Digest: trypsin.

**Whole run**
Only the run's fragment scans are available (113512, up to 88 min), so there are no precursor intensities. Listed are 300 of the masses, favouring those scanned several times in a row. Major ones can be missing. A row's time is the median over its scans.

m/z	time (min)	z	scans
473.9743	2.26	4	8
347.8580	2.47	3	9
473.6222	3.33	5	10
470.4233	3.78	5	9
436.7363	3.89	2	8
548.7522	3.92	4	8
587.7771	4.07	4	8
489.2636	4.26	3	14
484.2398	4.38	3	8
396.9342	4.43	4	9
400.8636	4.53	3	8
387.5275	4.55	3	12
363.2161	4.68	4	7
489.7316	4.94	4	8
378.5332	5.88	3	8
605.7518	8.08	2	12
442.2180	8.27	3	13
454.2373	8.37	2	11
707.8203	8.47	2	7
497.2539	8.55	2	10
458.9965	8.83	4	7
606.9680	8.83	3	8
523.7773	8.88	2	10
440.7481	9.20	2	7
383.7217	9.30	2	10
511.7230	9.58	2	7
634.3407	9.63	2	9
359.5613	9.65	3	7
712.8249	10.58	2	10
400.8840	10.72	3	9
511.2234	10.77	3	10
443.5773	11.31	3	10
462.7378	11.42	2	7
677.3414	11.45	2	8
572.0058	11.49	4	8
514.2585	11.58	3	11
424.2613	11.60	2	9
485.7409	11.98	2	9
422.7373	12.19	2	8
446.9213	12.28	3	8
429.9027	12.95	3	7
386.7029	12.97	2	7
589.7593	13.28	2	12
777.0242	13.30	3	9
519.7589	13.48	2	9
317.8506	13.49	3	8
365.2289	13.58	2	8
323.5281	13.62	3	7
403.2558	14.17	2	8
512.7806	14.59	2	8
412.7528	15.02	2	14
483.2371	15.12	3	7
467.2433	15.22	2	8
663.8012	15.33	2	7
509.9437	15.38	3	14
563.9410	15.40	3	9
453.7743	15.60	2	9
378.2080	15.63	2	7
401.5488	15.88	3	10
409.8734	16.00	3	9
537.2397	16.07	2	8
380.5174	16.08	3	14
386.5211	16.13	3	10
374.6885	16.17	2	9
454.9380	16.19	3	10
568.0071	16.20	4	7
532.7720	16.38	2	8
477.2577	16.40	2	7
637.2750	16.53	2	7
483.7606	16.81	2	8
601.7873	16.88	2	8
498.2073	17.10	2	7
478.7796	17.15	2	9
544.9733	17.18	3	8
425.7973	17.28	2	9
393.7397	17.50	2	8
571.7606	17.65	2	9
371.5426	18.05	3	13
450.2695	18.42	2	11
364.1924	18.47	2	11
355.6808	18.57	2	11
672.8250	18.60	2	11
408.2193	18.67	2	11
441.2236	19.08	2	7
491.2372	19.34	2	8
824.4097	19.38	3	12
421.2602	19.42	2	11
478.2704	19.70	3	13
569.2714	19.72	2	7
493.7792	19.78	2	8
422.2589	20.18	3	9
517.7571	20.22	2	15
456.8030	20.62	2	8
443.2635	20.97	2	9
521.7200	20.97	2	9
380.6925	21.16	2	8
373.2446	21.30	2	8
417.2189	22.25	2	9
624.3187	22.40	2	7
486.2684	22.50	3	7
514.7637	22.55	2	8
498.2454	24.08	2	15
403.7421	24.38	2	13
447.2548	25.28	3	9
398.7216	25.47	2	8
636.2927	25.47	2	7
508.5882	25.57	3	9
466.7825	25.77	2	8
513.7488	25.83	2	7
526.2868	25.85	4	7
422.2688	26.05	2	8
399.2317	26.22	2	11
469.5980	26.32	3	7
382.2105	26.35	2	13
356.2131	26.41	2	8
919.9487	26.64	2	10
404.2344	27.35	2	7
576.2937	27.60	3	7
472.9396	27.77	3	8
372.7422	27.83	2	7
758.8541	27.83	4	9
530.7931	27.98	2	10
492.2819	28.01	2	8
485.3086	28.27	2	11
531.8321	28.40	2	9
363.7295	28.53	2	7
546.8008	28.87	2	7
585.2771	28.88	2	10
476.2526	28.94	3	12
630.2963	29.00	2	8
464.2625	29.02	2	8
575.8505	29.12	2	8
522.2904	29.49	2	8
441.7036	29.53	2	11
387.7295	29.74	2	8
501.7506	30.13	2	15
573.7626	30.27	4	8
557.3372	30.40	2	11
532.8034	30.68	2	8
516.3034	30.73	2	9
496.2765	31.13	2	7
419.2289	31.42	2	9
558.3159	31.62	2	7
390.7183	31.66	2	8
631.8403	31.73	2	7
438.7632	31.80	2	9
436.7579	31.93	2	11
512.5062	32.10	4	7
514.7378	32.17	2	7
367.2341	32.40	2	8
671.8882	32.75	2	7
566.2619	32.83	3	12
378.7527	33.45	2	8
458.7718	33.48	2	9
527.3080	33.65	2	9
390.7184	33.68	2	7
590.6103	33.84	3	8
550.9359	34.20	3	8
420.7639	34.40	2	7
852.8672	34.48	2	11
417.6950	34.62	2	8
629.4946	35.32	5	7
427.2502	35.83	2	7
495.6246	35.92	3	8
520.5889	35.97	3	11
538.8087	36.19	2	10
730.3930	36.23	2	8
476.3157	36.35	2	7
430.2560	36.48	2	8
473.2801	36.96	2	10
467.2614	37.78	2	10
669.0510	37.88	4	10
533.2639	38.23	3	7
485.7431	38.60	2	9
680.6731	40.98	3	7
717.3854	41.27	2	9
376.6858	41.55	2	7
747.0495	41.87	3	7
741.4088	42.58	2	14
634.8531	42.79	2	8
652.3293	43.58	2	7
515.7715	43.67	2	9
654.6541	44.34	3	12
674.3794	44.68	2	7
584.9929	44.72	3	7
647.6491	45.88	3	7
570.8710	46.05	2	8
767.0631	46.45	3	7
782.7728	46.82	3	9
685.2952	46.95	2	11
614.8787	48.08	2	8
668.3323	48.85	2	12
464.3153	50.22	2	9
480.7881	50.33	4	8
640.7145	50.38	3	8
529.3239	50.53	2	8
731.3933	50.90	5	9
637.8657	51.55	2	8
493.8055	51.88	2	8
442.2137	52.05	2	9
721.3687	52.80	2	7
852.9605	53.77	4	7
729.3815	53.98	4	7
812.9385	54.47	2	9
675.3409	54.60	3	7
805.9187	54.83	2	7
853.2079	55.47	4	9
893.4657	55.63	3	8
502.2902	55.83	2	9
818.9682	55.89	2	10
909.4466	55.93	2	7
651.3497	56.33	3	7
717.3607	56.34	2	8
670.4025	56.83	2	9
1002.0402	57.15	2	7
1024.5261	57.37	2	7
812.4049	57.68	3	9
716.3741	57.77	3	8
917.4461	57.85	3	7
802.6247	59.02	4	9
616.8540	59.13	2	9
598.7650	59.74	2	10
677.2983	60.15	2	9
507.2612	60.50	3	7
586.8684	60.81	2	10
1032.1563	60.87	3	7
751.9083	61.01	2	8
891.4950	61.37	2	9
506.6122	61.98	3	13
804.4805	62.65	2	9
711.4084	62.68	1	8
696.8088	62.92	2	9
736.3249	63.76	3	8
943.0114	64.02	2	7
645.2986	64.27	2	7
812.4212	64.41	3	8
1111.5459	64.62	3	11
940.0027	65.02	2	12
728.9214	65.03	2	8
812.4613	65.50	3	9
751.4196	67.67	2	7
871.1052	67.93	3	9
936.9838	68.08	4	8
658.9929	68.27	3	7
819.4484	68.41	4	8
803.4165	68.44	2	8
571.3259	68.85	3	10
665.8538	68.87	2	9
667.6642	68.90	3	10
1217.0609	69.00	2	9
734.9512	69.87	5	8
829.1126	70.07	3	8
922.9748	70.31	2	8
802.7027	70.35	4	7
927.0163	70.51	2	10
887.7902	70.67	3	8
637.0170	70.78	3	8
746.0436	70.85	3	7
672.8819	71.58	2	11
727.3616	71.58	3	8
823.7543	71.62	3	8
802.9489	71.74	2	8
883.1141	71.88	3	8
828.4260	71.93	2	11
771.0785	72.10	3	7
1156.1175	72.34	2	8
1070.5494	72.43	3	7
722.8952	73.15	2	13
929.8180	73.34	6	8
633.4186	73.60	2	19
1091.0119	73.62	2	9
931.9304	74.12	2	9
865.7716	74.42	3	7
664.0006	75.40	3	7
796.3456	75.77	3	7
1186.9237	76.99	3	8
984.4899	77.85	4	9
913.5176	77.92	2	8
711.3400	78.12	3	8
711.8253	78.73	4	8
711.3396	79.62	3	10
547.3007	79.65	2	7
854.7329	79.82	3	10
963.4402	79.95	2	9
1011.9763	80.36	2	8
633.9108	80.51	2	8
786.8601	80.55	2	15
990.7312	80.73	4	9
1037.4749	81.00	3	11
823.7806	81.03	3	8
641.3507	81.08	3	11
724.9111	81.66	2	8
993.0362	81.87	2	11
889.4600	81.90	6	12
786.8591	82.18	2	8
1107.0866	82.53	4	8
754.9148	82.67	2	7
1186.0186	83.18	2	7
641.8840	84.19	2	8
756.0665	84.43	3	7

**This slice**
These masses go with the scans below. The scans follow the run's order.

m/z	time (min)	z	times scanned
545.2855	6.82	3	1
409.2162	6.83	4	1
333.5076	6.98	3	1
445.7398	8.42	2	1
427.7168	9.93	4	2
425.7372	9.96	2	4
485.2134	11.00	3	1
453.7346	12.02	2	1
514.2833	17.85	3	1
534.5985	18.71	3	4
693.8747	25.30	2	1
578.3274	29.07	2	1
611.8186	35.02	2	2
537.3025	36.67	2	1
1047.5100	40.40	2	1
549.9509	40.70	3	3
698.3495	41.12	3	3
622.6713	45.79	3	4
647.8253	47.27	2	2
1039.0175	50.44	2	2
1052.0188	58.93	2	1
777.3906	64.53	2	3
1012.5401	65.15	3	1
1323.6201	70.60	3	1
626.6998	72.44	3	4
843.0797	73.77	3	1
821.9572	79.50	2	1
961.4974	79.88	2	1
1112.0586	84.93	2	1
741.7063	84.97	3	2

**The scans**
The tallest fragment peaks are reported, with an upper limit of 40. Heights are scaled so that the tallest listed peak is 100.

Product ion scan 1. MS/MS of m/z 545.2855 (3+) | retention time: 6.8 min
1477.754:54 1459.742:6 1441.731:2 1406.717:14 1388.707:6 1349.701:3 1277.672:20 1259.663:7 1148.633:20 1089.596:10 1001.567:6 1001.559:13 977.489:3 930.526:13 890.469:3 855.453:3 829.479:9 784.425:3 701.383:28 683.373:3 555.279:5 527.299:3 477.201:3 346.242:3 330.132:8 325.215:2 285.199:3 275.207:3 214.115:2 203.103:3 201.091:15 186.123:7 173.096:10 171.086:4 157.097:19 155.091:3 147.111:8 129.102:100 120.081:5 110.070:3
Explained peaks:
* 129.102 = a2
* 1477.754 = y13
* 701.383 = y6
* 1277.672 = y11
* 1148.633 = y10
* 157.097 = b2
* 1406.717 = y12
* 1001.559 = y9
* 930.526 = y8
* 829.479 = y7
* 147.111 = y1
* 330.132 = internal AEE
* 1259.663 = y11-H2O
* 1388.707 = y12-H2O
* 1459.742 = y13-H2O
* 555.279 = internal PEEAK
* 120.081 = Imm-F
* 683.373 = y6-H2O
* 346.242 = y3
* 477.201 = internal AEEF
* 275.207 = y2
Shortlist: {"GVAEEFATKPEEAKK": "secure, 99%"}

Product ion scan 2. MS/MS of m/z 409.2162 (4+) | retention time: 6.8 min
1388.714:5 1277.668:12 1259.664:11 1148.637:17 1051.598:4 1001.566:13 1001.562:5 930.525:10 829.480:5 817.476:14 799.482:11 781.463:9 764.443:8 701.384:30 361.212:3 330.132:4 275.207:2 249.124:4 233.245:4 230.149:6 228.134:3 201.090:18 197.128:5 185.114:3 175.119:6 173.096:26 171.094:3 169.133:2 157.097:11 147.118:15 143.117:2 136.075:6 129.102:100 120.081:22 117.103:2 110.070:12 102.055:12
The same neutral mass as scan 1, in a different charge state and at about the same time. Shared peaks include scan 1's b2, y2, y6, y7, y8, y9, y10 and y11.
Explained peaks:
* 129.102 = a2
* 701.384 = y6
* 120.081 = Imm-F
* 1148.637 = y10
* 1277.668 = y11
* 102.055 = Imm-E
* 157.097 = b2
* 1259.664 = y11-H2O
* 930.525 = y8
* 230.149 = internal TK
* 829.480 = y7
* 1388.714 = y12-H2O
* 1001.562 = y9
* 330.132 = internal AEE
* 228.134 = b3
* 275.207 = y2
Shortlist: {"GVAEEFATKPEEAKK": "secure, 99%"}

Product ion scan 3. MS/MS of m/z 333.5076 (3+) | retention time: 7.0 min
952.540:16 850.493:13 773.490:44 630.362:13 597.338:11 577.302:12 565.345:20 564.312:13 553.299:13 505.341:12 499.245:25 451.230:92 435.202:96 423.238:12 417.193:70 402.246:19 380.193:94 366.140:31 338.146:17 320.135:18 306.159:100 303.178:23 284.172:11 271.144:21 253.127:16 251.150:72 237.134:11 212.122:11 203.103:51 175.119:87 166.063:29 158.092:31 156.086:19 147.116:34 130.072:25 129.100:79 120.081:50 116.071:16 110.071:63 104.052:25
Explained peaks:
* 306.159 = y2
* 435.202 = y3
* 380.193 = b3
* 451.230 = b4
* 175.119 = y1
* 251.150 = b2
* 417.193 = y3-H2O
* 110.071 = Imm-H
* 158.092 = y1-NH3
* 104.052 = Imm-M
* 320.135 = internal HEA-H2O
* 338.146 = internal HEA
* 564.312 = b5
* 423.238 = a4
Shortlist: {"IHEALEMR": "secure, 99%"}

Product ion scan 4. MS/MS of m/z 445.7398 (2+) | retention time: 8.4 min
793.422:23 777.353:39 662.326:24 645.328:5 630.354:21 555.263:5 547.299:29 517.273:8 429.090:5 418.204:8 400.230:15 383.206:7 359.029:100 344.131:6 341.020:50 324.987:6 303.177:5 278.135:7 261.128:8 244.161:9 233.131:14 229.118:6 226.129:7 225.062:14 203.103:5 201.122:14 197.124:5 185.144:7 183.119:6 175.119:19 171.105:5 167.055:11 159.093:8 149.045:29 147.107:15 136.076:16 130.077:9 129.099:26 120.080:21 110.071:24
Explained peaks:
* 793.422 = y6
* 630.354 = y5
* 175.119 = y1
* 136.076 = Imm-Y
* 233.131 = a2
* 517.273 = y4
* 418.204 = y3
Shortlist: {"PYLVQDR": "secure, 99%"}

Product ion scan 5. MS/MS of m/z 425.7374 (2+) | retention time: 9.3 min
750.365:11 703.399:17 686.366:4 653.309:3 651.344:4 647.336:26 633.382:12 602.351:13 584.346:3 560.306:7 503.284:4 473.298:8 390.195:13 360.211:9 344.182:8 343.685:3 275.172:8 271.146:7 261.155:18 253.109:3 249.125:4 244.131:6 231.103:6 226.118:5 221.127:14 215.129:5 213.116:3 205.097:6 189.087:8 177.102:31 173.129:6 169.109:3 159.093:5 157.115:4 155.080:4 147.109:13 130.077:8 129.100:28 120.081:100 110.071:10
Explained peaks:
* 120.081 = Imm-F
* 261.155 = y2
* 703.399 = y6
* 221.127 = a2
* 602.351 = y5
* 344.182 = internal TEL
* 244.131 = y2-NH3
* 686.366 = y6-NH3
* 249.125 = b2
* 343.685 = y6-NH3 2+
* 584.346 = y5-H2O
Shortlist: {"FTELVNK": "uncertain, 60%"}
Probably co-isolated: GFSGLDGAK (2+), giving b2 205.097, y3 275.172, y4 390.195, y5 503.284, y6 560.306, y7 647.336

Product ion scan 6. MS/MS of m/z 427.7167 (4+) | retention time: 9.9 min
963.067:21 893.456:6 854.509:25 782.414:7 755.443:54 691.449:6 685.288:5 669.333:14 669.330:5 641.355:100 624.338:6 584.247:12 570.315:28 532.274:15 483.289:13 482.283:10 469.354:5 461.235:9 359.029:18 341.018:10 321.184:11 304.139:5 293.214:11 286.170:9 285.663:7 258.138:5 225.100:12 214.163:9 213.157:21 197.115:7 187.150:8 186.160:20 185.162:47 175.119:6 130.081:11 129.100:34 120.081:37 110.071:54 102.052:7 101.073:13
Explained peaks:
* 110.071 = Imm-H
* 120.081 = Imm-F
* 532.274 = y5
* 584.247 = b5
* 461.235 = y4
* 782.414 = y7
* 893.456 = y8-NH3
* 304.139 = b3-H2O
* 669.330 = y6
* 685.288 = b6
Shortlist: {"PSHFDTLQLHAGQEK": "probable, 90%"}

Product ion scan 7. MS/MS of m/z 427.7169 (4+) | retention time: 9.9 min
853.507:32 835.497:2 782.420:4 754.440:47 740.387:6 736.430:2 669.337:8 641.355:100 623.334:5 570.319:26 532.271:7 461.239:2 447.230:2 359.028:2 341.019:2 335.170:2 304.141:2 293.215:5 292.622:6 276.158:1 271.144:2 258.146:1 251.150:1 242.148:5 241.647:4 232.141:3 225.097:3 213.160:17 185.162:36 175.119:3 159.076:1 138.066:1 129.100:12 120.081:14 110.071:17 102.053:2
Same precursor as scan 6 and at about the same time. Shared peaks include scan 6's y4, y5, y6 and y7.
Explained peaks:
* 110.071 = Imm-H
* 120.081 = Imm-F
* 669.337 = y6
* 532.271 = y5
* 292.622 = b5 2+
* 782.420 = y7
* 447.230 = y8-NH3 2+
* 461.239 = y4
* 304.141 = b3-H2O
* 335.170 = y6 2+
* 276.158 = y2
* 258.146 = y2-H2O
Shortlist: {"PSHFDTLQLHAGQEK": "probable, 90%"}

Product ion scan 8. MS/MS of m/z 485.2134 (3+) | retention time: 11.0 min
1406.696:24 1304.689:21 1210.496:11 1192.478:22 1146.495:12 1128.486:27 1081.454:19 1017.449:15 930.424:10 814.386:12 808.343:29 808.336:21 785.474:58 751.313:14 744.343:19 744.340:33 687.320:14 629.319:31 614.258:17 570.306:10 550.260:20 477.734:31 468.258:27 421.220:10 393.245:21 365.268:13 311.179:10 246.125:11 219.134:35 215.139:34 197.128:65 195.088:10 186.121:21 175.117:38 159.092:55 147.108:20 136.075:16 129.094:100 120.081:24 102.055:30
Explained peaks:
* 159.092 = Imm-W
* 175.117 = y1
* 215.139 = a2
* 744.340 = y6-CH4SO
* 102.055 = a1
* 808.343 = y6
* 1192.478 = y9-H2O
* 550.260 = y4-CH4SO
* 1081.454 = y8
* 614.258 = y4
* 136.075 = Imm-Y
* 1017.449 = y8-CH4SO
* 687.320 = y5-CH4SO
* 751.313 = y5
* 1146.495 = y9-CH4SO
* 1210.496 = y9
* 930.424 = y7-CH4SO
* 421.220 = y3-CH4SO
Shortlist: {"EIESWGHEYM(ox)R isolated at M+1": "secure, 99%"}

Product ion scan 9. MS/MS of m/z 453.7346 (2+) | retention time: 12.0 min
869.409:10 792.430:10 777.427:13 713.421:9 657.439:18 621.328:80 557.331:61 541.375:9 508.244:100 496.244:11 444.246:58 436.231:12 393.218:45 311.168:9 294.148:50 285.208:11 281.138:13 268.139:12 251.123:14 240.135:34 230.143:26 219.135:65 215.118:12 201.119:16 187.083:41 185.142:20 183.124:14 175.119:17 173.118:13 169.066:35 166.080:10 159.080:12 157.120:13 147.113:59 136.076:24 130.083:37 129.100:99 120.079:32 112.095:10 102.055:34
Explained peaks:
* 508.244 = y4
* 621.328 = y5
* 557.331 = y5-CH4SO
* 147.113 = y1
* 444.246 = y4-CH4SO
* 294.148 = y2
* 393.218 = y3
* 102.055 = a1
* 777.427 = y7
* 496.244 = b5-H2O
* 713.421 = y7-CH4SO
* 311.168 = y5 2+
Shortlist: {"EGVLDVM(ox)K": "secure, 99%"}

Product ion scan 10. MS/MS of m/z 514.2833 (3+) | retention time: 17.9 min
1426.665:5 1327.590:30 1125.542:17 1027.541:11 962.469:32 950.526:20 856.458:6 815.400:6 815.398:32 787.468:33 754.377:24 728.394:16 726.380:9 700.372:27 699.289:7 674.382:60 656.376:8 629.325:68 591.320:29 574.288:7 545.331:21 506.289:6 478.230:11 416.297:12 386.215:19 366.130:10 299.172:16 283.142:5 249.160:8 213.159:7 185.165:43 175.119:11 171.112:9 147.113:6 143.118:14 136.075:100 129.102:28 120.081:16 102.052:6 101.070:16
Explained peaks:
* 136.075 = Imm-Y
* 674.382 = y5
* 787.468 = y6
* 591.320 = b5
* 129.102 = y1-H2O
* 754.377 = b6
* 950.526 = y7
* 1125.542 = b9
* 416.297 = y3
* 478.230 = b4
* 726.380 = a6
* 656.376 = y5-H2O
* 574.288 = b5-NH3
* 147.113 = y1
Shortlist: {"KADYIYIEEIRK": "secure, 99%"}

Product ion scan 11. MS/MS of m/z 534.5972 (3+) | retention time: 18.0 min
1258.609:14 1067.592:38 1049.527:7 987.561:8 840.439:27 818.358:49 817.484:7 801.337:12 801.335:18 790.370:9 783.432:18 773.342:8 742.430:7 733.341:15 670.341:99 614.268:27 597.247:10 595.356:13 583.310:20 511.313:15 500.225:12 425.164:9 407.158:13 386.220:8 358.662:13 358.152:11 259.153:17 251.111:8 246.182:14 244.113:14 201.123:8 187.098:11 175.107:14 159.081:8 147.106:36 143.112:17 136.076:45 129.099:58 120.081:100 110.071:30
Explained peaks:
* 120.081 = Imm-F
* 670.341 = y6
* 818.358 = b8
* 136.076 = Imm-Y
* 110.071 = Imm-H
* 614.268 = b6
* 840.439 = y8
* 583.310 = y5
* 783.432 = y7
* 801.335 = b8-NH3
* 246.182 = y2
* 500.225 = b5
* 358.152 = b3
* 597.247 = b6-NH3
* 425.164 = internal SSSY
* 201.123 = internal IS
Shortlist: {"YGHAANFGISSSYVK isolated at M+1": "secure, 99%"}

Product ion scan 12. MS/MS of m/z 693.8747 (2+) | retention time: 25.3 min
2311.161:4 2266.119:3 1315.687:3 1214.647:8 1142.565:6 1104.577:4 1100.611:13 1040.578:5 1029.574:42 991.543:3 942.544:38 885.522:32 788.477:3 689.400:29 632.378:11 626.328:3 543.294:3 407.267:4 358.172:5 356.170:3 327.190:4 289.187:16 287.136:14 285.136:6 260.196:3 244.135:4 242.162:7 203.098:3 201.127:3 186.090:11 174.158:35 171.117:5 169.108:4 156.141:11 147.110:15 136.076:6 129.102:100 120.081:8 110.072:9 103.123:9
Explained peaks:
* 129.102 = y1-H2O
* 1029.574 = y10
* 942.544 = y9
* 885.522 = y8
* 689.400 = y6
* 287.136 = b3
* 1100.611 = y11
* 632.378 = y5
* 1214.647 = y12
* 120.081 = Imm-F
* 358.172 = b4
* 407.267 = y3
* 260.196 = y2
* 626.328 = internal PVGPQF
Shortlist: {"TANASGPVGPQFLK": "secure, 99%"}

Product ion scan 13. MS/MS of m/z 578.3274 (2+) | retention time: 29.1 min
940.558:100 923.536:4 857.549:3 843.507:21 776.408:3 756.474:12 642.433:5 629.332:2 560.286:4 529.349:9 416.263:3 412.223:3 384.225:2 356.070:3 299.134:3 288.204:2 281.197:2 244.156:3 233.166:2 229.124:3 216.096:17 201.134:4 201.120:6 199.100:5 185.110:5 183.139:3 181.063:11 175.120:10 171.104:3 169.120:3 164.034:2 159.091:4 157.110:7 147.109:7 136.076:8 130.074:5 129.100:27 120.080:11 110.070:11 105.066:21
Explained peaks:
* 940.558 = y8
* 843.507 = y7
* 216.096 = b2
* 756.474 = y6
* 175.120 = y1
* 529.349 = y4
* 157.110 = y1-H2O
* 642.433 = y5
* 923.536 = y8-NH3
* 416.263 = y3
* 412.223 = internal PSNL
* 299.134 = internal PSN
* 288.204 = y2
Shortlist: {"SQPSNLLQLR": "secure, 99%"}

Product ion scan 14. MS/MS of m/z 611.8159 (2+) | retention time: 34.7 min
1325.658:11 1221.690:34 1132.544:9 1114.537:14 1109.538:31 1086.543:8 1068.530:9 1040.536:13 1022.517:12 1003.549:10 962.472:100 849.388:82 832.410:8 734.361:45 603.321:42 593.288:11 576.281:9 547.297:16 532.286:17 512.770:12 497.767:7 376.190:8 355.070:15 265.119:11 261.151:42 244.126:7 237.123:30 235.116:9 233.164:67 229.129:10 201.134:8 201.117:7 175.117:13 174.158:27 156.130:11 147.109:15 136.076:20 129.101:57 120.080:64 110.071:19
Explained peaks:
* 962.472 = y8
* 849.388 = y7
* 233.164 = a2
* 120.080 = Imm-F
* 734.361 = y6
* 603.321 = y5
* 1109.538 = y9
* 532.286 = y4
* 175.117 = y1
Shortlist: {"IFLDMAQTQR": "secure, 99%"}

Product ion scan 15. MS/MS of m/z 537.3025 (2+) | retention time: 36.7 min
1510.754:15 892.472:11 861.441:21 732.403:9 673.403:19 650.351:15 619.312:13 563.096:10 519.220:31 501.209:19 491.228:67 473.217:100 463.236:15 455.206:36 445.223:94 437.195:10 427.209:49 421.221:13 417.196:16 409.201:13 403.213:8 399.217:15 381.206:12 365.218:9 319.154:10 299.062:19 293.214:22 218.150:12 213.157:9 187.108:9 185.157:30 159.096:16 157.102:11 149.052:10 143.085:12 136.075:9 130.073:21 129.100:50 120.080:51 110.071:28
Explained peaks:
* 861.441 = y7
* 619.312 = y5
* 732.403 = y6
* 213.157 = b2
Shortlist: {"VIELWATNK": "favoured, 65%"}
Probably co-isolated: VGGFNDKEIGEVFAK (3+), giving y2 218.150, y3 365.218, y6 650.351, y8 892.472, y14 1510.754

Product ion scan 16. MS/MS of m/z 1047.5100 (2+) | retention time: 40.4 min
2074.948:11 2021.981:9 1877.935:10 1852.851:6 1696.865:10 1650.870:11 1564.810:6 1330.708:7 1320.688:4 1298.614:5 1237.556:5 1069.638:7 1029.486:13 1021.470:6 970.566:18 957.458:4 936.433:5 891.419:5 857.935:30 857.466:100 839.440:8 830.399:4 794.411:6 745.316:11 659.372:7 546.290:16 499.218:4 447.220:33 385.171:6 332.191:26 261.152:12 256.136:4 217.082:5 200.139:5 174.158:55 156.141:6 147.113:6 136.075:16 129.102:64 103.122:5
Explained peaks:
* 857.466 = y9
* 129.102 = y1-H2O
* 447.220 = y5
* 857.935 = y17 2+
* 332.191 = y4
* 970.566 = y10
* 546.290 = y6
* 136.075 = Imm-Y
* 261.152 = y3
* 1650.870 = y17-CH4SO
* 1696.865 = y17-H2O
* 1877.935 = y18
* 659.372 = y7
* 1069.638 = y11
* 1330.708 = y13
* 385.171 = internal PGTE
* 147.113 = y1
* 1237.556 = b11
* 217.082 = b2
* 499.218 = internal PGTEN
Shortlist: {"TDYPGTENM(ox)VIPTIVN(deam)AGGK": "probable, 90%", "TDYP(ox)GTENMVIPTIVN(deam)AGGK": "outside chance, 5%"}
Too few site-determining ions to place the modification firmly.

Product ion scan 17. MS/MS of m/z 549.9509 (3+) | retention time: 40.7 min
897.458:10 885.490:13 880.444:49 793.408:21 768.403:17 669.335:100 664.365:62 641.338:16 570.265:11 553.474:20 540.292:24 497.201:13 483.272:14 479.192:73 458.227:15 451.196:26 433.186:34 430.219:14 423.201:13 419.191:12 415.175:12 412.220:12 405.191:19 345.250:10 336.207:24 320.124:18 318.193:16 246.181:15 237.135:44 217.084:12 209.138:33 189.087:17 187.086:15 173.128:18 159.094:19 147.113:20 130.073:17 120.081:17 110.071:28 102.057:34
Explained peaks:
* 669.335 = b6
* 664.365 = y6
* 880.444 = y8
* 237.135 = b2
* 209.138 = a2
* 110.071 = Imm-H
* 540.292 = b5
* 336.207 = b3
* 793.408 = y7
* 147.113 = y1
* 320.124 = internal GFD
* 173.128 = y3 2+
* 768.403 = b7
* 120.081 = Imm-F
* 189.087 = internal SE-CO
* 641.338 = a6
* 318.193 = b3-H2O
* 246.181 = y2
* 483.272 = b4
* 419.191 = internal GFDV
* 217.084 = internal SE
* 345.250 = y3
Shortlist: {"HVVFGEVSEGFDVVK": "secure, 99%"}

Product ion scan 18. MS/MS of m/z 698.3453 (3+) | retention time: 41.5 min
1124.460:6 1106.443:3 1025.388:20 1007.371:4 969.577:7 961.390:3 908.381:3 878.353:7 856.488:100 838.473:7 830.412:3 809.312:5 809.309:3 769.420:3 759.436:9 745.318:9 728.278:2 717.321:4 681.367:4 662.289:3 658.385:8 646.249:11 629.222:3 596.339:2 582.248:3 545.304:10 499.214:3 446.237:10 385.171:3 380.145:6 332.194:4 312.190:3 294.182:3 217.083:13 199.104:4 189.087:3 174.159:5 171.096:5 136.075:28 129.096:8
Against scan 16, this peptide measures about 0.99 Da lighter. Recurring here: scan 16's b2 and y4. Shifted by that mass: that scan's y5 to 446.237, y6 to 545.304, y7 to 658.385, y9 to 856.488, y10 to 969.577.
Explained peaks:
* 856.488 = y9
* 136.075 = Imm-Y
* 1025.388 = b9
* 217.083 = b2
* 646.249 = internal PGTENM(ox)
* 545.304 = y6
* 446.237 = y5
* 759.436 = y8
* 658.385 = y7
* 878.353 = b8
* 969.577 = y10
* 838.473 = y9-H2O
* 1124.460 = b10
* 380.145 = b3
* 1007.371 = b9-H2O
* 332.194 = y4
* 499.214 = internal PGTEN
* 189.087 = a2
* 961.390 = b9-CH4SO
* 312.190 = internal IPT
* 294.182 = internal IPT-H2O
* 385.171 = internal PGTE
* 1106.443 = b10-H2O
* 596.339 = internal PTIVNA
Shortlist: {"TDYPGTENM(ox)VIPTIVNAGGK": "secure, 99%"}

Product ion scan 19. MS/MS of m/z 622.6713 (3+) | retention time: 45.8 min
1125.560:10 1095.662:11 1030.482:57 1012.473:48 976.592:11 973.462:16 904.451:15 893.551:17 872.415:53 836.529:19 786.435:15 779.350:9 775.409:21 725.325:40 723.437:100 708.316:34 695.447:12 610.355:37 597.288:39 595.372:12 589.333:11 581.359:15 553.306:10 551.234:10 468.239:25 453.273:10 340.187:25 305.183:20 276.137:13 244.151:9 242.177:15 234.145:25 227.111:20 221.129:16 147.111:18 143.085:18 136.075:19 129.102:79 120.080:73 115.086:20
Explained peaks:
* 723.437 = b7
* 129.102 = y1-H2O
* 120.080 = Imm-F
* 1030.482 = y9
* 872.415 = y7
* 1012.473 = y9-H2O
* 597.288 = y5
* 610.355 = b6
* 708.316 = y6-NH3
* 234.145 = y2
* 340.187 = internal PEL
* 468.239 = y4
* 305.183 = y3
* 115.086 = a2
* 836.529 = b8
* 136.075 = Imm-Y
* 147.111 = y1
* 893.551 = b9
* 973.462 = y8
* 695.447 = a7
* 976.592 = b10-H2O
* 1125.560 = y10-H2O
* 453.273 = internal PELL
Shortlist: {"AALKPELLGTFQEYASK": "secure, 99%"}

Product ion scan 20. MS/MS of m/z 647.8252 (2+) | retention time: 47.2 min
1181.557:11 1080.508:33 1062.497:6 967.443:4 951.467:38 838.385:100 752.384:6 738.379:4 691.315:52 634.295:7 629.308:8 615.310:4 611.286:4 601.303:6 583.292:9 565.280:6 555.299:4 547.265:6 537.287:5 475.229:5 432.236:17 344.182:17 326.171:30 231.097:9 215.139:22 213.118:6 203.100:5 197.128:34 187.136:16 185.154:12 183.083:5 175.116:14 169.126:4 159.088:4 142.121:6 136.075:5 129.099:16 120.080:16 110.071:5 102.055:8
Explained peaks:
* 838.385 = y7
* 691.315 = y6
* 951.467 = y8
* 197.128 = b2-H2O
* 1080.508 = y9
* 326.171 = b3-H2O
* 215.139 = b2
* 432.236 = y3
* 344.182 = b3
* 120.080 = Imm-F
* 175.116 = y1
* 1181.557 = y10
* 231.097 = internal TE
* 102.055 = Imm-E
* 634.295 = y5
* 547.265 = y4
* 1062.497 = y9-H2O
Shortlist: {"LTEIFGSDWAR": "secure, 99%"}

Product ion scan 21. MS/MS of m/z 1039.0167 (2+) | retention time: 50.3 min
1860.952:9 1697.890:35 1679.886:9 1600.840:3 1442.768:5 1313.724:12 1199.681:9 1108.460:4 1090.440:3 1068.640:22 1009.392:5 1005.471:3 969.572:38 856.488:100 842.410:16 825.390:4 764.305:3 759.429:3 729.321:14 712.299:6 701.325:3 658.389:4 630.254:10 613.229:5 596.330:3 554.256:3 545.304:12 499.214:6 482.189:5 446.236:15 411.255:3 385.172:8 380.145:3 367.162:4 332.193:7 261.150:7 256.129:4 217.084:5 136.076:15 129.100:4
Relative to scan 18, the neutral mass is about 16.00 Da lighter. Recurring here: that scan's b3, y4, y5, y6, y7, y8, y9 and y10. Moved by the same mass: scan 18's b9 to 1009.392, b10 to 1108.460.
Explained peaks:
* 856.488 = y9
* 969.572 = y10
* 1697.890 = y17
* 1068.640 = y11
* 136.076 = Imm-Y
* 446.236 = y5
* 545.304 = y6
* 1313.724 = y13
* 630.254 = internal PGTENM
* 1679.886 = y17-H2O
* 1199.681 = y12
* 1860.952 = y18
* 385.172 = internal PGTE
* 332.193 = y4
* 499.214 = internal PGTEN
* 217.084 = b2
* 1442.768 = y14
* 1009.392 = b9
* 1108.460 = b10
* 658.389 = y7
* 256.129 = internal PGT
* 380.145 = b3
* 759.429 = y8
* 1600.840 = y16
* 764.305 = b7
Shortlist: {"TDYPGTENMVIPTIVNAGGK": "secure, 99%"}

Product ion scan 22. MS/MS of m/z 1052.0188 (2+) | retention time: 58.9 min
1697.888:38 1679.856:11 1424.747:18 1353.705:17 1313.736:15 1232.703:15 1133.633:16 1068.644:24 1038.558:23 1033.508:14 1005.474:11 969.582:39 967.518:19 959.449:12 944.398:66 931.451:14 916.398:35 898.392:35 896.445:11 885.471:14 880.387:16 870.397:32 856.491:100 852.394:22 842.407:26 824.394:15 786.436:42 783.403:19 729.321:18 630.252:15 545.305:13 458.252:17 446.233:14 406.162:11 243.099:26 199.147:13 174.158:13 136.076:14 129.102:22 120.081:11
Explained peaks:
* 856.491 = y9
* 969.582 = y10
* 1697.888 = y17
* 243.099 = b2
* 1068.644 = y11
* 129.102 = y1-H2O
* 1424.747 = y14-H2O
* 1313.736 = y13
* 136.076 = Imm-Y
* 446.233 = y5
* 545.305 = y6
* 406.162 = b3
* 1679.856 = y17-H2O
Shortlist: {"(+26)-TDYPGTENMVIPTIVNAGGK": "outside chance, 35%"}

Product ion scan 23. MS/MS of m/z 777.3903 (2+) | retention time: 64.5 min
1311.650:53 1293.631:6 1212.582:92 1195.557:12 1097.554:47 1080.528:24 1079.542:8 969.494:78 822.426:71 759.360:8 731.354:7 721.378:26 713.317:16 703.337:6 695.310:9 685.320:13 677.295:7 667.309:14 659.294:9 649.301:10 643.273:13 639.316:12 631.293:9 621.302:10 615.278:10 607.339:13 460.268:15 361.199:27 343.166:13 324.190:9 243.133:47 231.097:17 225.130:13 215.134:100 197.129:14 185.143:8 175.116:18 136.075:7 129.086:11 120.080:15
Explained peaks:
* 1212.582 = y9
* 969.494 = y7
* 822.426 = y6
* 1311.650 = y10
* 1097.554 = y8
* 243.133 = b2
* 361.199 = y2
* 721.378 = y5
* 1080.528 = y8-NH3
* 120.080 = Imm-F
* 460.268 = y3
* 607.339 = y4
* 1195.557 = y9-NH3
* 324.190 = b3-H2O
* 1079.542 = y8-H2O
* 1293.631 = y10-H2O
Shortlist: {"EIVDQFTNFVWR": "secure, 99%"}

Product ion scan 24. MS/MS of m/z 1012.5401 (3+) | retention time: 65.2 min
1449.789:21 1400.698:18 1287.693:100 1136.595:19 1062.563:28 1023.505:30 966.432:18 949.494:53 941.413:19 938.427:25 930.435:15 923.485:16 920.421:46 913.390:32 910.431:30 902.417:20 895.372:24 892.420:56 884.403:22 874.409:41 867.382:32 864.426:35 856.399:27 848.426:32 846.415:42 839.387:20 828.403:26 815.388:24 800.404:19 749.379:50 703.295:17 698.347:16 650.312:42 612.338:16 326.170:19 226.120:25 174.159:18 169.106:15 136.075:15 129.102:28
Explained peaks:
* 1287.693 = y13
* 949.494 = y10
* 749.379 = y8
* 650.312 = y7
* 129.102 = y1-H2O
* 326.170 = internal PID
* 612.338 = b6
Shortlist: {"LQDALAPLGGGSQTPIDLPQITVVGSQSSGK isolated at M+1": "uncertain, 60%"}

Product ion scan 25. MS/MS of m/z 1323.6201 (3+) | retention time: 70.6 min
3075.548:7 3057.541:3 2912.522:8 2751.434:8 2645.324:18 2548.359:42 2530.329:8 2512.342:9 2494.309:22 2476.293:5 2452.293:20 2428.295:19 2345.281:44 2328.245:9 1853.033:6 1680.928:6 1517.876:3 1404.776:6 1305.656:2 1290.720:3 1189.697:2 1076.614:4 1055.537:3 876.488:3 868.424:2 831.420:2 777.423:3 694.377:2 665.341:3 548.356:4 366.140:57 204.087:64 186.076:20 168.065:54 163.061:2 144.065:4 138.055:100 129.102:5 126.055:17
Explained peaks:
* 138.055 = HexNAc fragment
* 204.087 = HexNAc
* 366.140 = HexHexNAc
* 168.065 = HexNAc-2H2O
* 2345.281 = Y0
* 2548.359 = Y1
* 186.076 = HexNAc-H2O
* 2751.434 = Y2
* 3075.548 = Y4
* 1680.928 = y14
* 1404.776 = y12
* 1076.614 = y9
* 548.356 = y4
* 144.065 = HexNAc fragment
* 1517.876 = y13
* 876.488 = y7
* 777.423 = y6
* 1055.537 = b9
* 665.341 = b6
* 1290.720 = y11
* 1189.697 = y10
* 694.377 = y12-NH3 2+
Shortlist: {"N(HexNAc4Hex5)QTHAIYINTLSLVNDFIIR isolated at M+1": "probable, 90%"}

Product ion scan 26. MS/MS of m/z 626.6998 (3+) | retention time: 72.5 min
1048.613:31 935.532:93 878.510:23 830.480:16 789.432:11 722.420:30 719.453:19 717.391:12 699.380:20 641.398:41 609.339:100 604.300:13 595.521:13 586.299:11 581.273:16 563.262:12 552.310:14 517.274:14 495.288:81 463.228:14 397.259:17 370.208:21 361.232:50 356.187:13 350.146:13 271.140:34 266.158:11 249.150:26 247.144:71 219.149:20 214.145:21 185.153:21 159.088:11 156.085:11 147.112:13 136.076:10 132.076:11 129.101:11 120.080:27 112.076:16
Explained peaks:
* 609.339 = y5
* 935.532 = y9
* 247.144 = internal VF
* 271.140 = b2
* 1048.613 = y10
* 722.420 = y6
* 120.080 = Imm-F
* 878.510 = y8
* 370.208 = b3
* 699.380 = b6-H2O
* 219.149 = internal VF-CO
* 397.259 = y3
* 830.480 = b7
* 463.228 = internal IPDH
* 517.274 = b4
* 350.146 = internal PDH
* 604.300 = b5
* 147.112 = y1
* 717.391 = b6
* 129.101 = y1-H2O
* 586.299 = b5-H2O
* 136.076 = b2 2+
Shortlist: {"(fo)-NKVFSILLGGVIPDHLK": "uncertain, 45%", "NK(fo)VFSILLGGVIPDHLK": "outside chance, 25%"}
Too few site-determining ions to place the modification firmly.

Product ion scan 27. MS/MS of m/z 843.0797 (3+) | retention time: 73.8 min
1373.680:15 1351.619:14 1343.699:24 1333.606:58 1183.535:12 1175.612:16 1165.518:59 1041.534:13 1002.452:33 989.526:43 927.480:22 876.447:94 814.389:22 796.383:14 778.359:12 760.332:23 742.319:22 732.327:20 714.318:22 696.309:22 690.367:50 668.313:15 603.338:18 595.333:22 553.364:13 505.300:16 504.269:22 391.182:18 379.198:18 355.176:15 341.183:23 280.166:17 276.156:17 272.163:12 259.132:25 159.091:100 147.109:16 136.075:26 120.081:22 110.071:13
Explained peaks:
* 159.091 = Imm-W
* 876.447 = y7
* 1165.518 = b10-H2O
* 1333.606 = b12-H2O
* 690.367 = y6
* 989.526 = y8
* 1002.452 = b9-H2O
* 136.075 = Imm-Y
* 259.132 = y2-NH3
* 1343.699 = y11
* 504.269 = y4
* 379.198 = b4-H2O
* 603.338 = y5
* 391.182 = y3
* 276.156 = y2
* 1175.612 = y9
* 355.176 = internal PAW
* 1351.619 = b12
* 110.071 = Imm-H
* 1183.535 = b10
Shortlist: {"EPVALEDHEYPAWLWSVLDEK isolated at M+1": "probable, 90%"}

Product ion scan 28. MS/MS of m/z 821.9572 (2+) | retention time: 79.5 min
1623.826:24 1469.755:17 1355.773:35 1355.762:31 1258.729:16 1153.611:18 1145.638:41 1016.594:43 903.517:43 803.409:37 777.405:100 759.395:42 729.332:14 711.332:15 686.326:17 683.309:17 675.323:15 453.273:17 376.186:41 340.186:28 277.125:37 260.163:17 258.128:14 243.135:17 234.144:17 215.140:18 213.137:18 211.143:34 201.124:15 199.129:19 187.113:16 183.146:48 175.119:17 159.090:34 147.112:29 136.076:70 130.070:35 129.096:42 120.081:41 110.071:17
Explained peaks:
* 903.517 = y8
* 1016.594 = y9
* 1145.638 = y10
* 1355.773 = y12
* 159.090 = Imm-W
* 147.112 = y1
* 340.186 = internal PLE
* 234.144 = y2
* 453.273 = internal PLEL
* 1258.729 = y11
Shortlist: {"WTPLELVDQTIISK": "secure, 99%"}

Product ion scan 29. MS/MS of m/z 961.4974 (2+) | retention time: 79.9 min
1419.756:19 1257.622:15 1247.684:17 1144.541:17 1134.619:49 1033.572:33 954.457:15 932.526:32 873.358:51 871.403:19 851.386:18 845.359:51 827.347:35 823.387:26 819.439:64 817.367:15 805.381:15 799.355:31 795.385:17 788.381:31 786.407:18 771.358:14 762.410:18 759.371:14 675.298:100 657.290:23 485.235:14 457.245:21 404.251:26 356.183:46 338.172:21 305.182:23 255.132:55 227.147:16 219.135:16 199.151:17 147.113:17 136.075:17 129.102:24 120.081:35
Explained peaks:
* 675.298 = b6
* 819.439 = y9
* 255.132 = b2
* 1134.619 = y12
* 356.183 = b3
* 120.081 = Imm-F
* 1033.572 = y11
* 932.526 = y10
* 788.381 = b7
* 404.251 = y4
* 129.102 = y1-H2O
* 305.182 = y3
* 657.290 = b6-H2O
* 338.172 = b3-H2O
* 1419.756 = y15
* 762.410 = y8
* 147.113 = y1
* 485.235 = b4-H2O
Shortlist: {"(+26)-IDTFGDLTTIGGAMVVTGK": "probable, 85%"}

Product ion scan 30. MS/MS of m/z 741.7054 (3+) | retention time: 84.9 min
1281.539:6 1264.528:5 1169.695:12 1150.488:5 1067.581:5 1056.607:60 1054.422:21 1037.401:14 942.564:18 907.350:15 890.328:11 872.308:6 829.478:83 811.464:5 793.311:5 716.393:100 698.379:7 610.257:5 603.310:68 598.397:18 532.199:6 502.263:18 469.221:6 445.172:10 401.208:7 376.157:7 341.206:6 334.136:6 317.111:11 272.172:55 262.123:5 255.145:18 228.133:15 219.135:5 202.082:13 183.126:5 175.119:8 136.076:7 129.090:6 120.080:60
Explained peaks:
* 716.393 = y6
* 829.478 = y7
* 603.310 = y5
* 120.080 = Imm-F
* 1056.607 = y9
* 272.172 = y2
* 1054.422 = b9
* 502.263 = y4
* 942.564 = y8
* 255.145 = y2-NH3
* 228.133 = internal IN
* 907.350 = b8
* 1037.401 = b9-NH3
* 202.082 = b2
* 1169.695 = y10
* 890.328 = b8-NH3
* 317.111 = b3
* 445.172 = b4
* 175.119 = y1
* 698.379 = y6-H2O
* 1281.539 = b11
* 532.199 = b5
* 1264.528 = b11-NH3
* 793.311 = b7
* 811.464 = y7-H2O
* 1150.488 = b10-NH3
Shortlist: {"SNDQSFNNFINILLTTEPR": "secure, 99%"}

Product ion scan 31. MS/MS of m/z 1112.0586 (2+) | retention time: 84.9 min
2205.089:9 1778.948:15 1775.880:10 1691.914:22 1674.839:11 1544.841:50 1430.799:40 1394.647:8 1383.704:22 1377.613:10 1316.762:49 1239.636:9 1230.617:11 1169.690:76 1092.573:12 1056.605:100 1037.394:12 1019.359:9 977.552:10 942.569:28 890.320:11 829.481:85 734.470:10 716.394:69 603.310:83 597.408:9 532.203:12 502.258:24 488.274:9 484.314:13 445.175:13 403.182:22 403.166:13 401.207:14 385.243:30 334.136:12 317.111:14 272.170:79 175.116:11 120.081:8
Same neutral mass as scan 30, in a different charge state and at about the same time. The peaks in common include that scan's y2, y4, y5, y6, y7, y8, y9 and y10.
Explained peaks:
* 1056.605 = y9
* 829.481 = y7
* 603.310 = y5
* 272.170 = y2
* 1169.690 = y10
* 716.394 = y6
* 1544.841 = y13
* 1316.762 = y11
* 1430.799 = y12
* 942.569 = y8
* 502.258 = y4
* 1691.914 = y14
* 1778.948 = y15
* 401.207 = y3
* 317.111 = b3
* 445.175 = b4
* 1037.394 = b9-NH3
* 532.203 = b5
* 175.116 = y1
* 890.320 = b8-NH3
* 1377.613 = b12-NH3
* 1394.647 = b12
* 120.081 = Imm-F
Shortlist: {"SNDQSFNNFINILLTTEPR": "secure, 99%"}

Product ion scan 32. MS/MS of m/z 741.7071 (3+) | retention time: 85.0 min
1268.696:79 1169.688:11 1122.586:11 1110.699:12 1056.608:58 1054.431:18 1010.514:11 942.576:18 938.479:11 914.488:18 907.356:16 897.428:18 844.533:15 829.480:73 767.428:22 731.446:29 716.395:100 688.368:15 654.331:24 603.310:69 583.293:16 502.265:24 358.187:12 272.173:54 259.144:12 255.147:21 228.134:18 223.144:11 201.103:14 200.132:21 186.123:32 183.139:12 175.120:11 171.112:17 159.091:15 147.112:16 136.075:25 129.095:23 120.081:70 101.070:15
Same neutral mass as scan 31, in a different charge state and at about the same time. The peaks in common include scan 31's y2, y4, y5, y6, y7, y8, y9 and y10.
Explained peaks:
* 716.395 = y6
* 829.480 = y7
* 120.081 = Imm-F
* 603.310 = y5
* 1056.608 = y9
* 272.173 = y2
* 502.265 = y4
* 255.147 = y2-NH3
* 1054.431 = b9
* 228.134 = internal IN
* 942.576 = y8
* 907.356 = b8
* 101.070 = Imm-Q
* 175.120 = y1
* 1169.688 = y10
Shortlist: {"SNDQSFNNFINILLTTEPR": "secure, 99%"}

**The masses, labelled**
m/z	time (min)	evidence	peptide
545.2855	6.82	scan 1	GVAEEFATKPEEAKK
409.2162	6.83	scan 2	GVAEEFATKPEEAKK
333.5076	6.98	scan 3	IHEALEMR
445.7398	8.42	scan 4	PYLVQDR
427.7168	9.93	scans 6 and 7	PSHFDTLQLHAGQEK
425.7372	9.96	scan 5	FTELVNK (uncertain)
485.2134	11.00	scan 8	EIESWGHEYM(ox)R isolated at M+1
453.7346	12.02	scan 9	EGVLDVM(ox)K
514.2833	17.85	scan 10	KADYIYIEEIRK
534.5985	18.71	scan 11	YGHAANFGISSSYVK isolated at M+1
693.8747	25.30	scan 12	TANASGPVGPQFLK
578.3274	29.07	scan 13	SQPSNLLQLR
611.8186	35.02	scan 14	IFLDMAQTQR
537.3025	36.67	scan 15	VIELWATNK (uncertain)
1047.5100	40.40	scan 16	TDYPGTENM(ox)VIPTIVN(deam)AGGK (site uncertain)
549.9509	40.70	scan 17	HVVFGEVSEGFDVVK
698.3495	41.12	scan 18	TDYPGTENM(ox)VIPTIVNAGGK
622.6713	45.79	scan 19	AALKPELLGTFQEYASK
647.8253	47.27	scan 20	LTEIFGSDWAR
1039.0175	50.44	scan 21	TDYPGTENMVIPTIVNAGGK
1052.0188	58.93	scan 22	(+26)-TDYPGTENMVIPTIVNAGGK (only a guess)
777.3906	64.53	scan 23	EIVDQFTNFVWR
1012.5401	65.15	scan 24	LQDALAPLGGGSQTPIDLPQITVVGSQSSGK isolated at M+1 (uncertain)
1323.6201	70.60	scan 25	N(HexNAc4Hex5)QTHAIYINTLSLVNDFIIR isolated at M+1
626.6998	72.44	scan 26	(fo)-NKVFSILLGGVIPDHLK (only a guess)
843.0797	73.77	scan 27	EPVALEDHEYPAWLWSVLDEK isolated at M+1
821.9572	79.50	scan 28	WTPLELVDQTIISK
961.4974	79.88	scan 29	(+26)-IDTFGDLTTIGGAMVVTGK
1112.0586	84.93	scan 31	SNDQSFNNFINILLTTEPR
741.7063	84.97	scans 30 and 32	SNDQSFNNFINILLTTEPR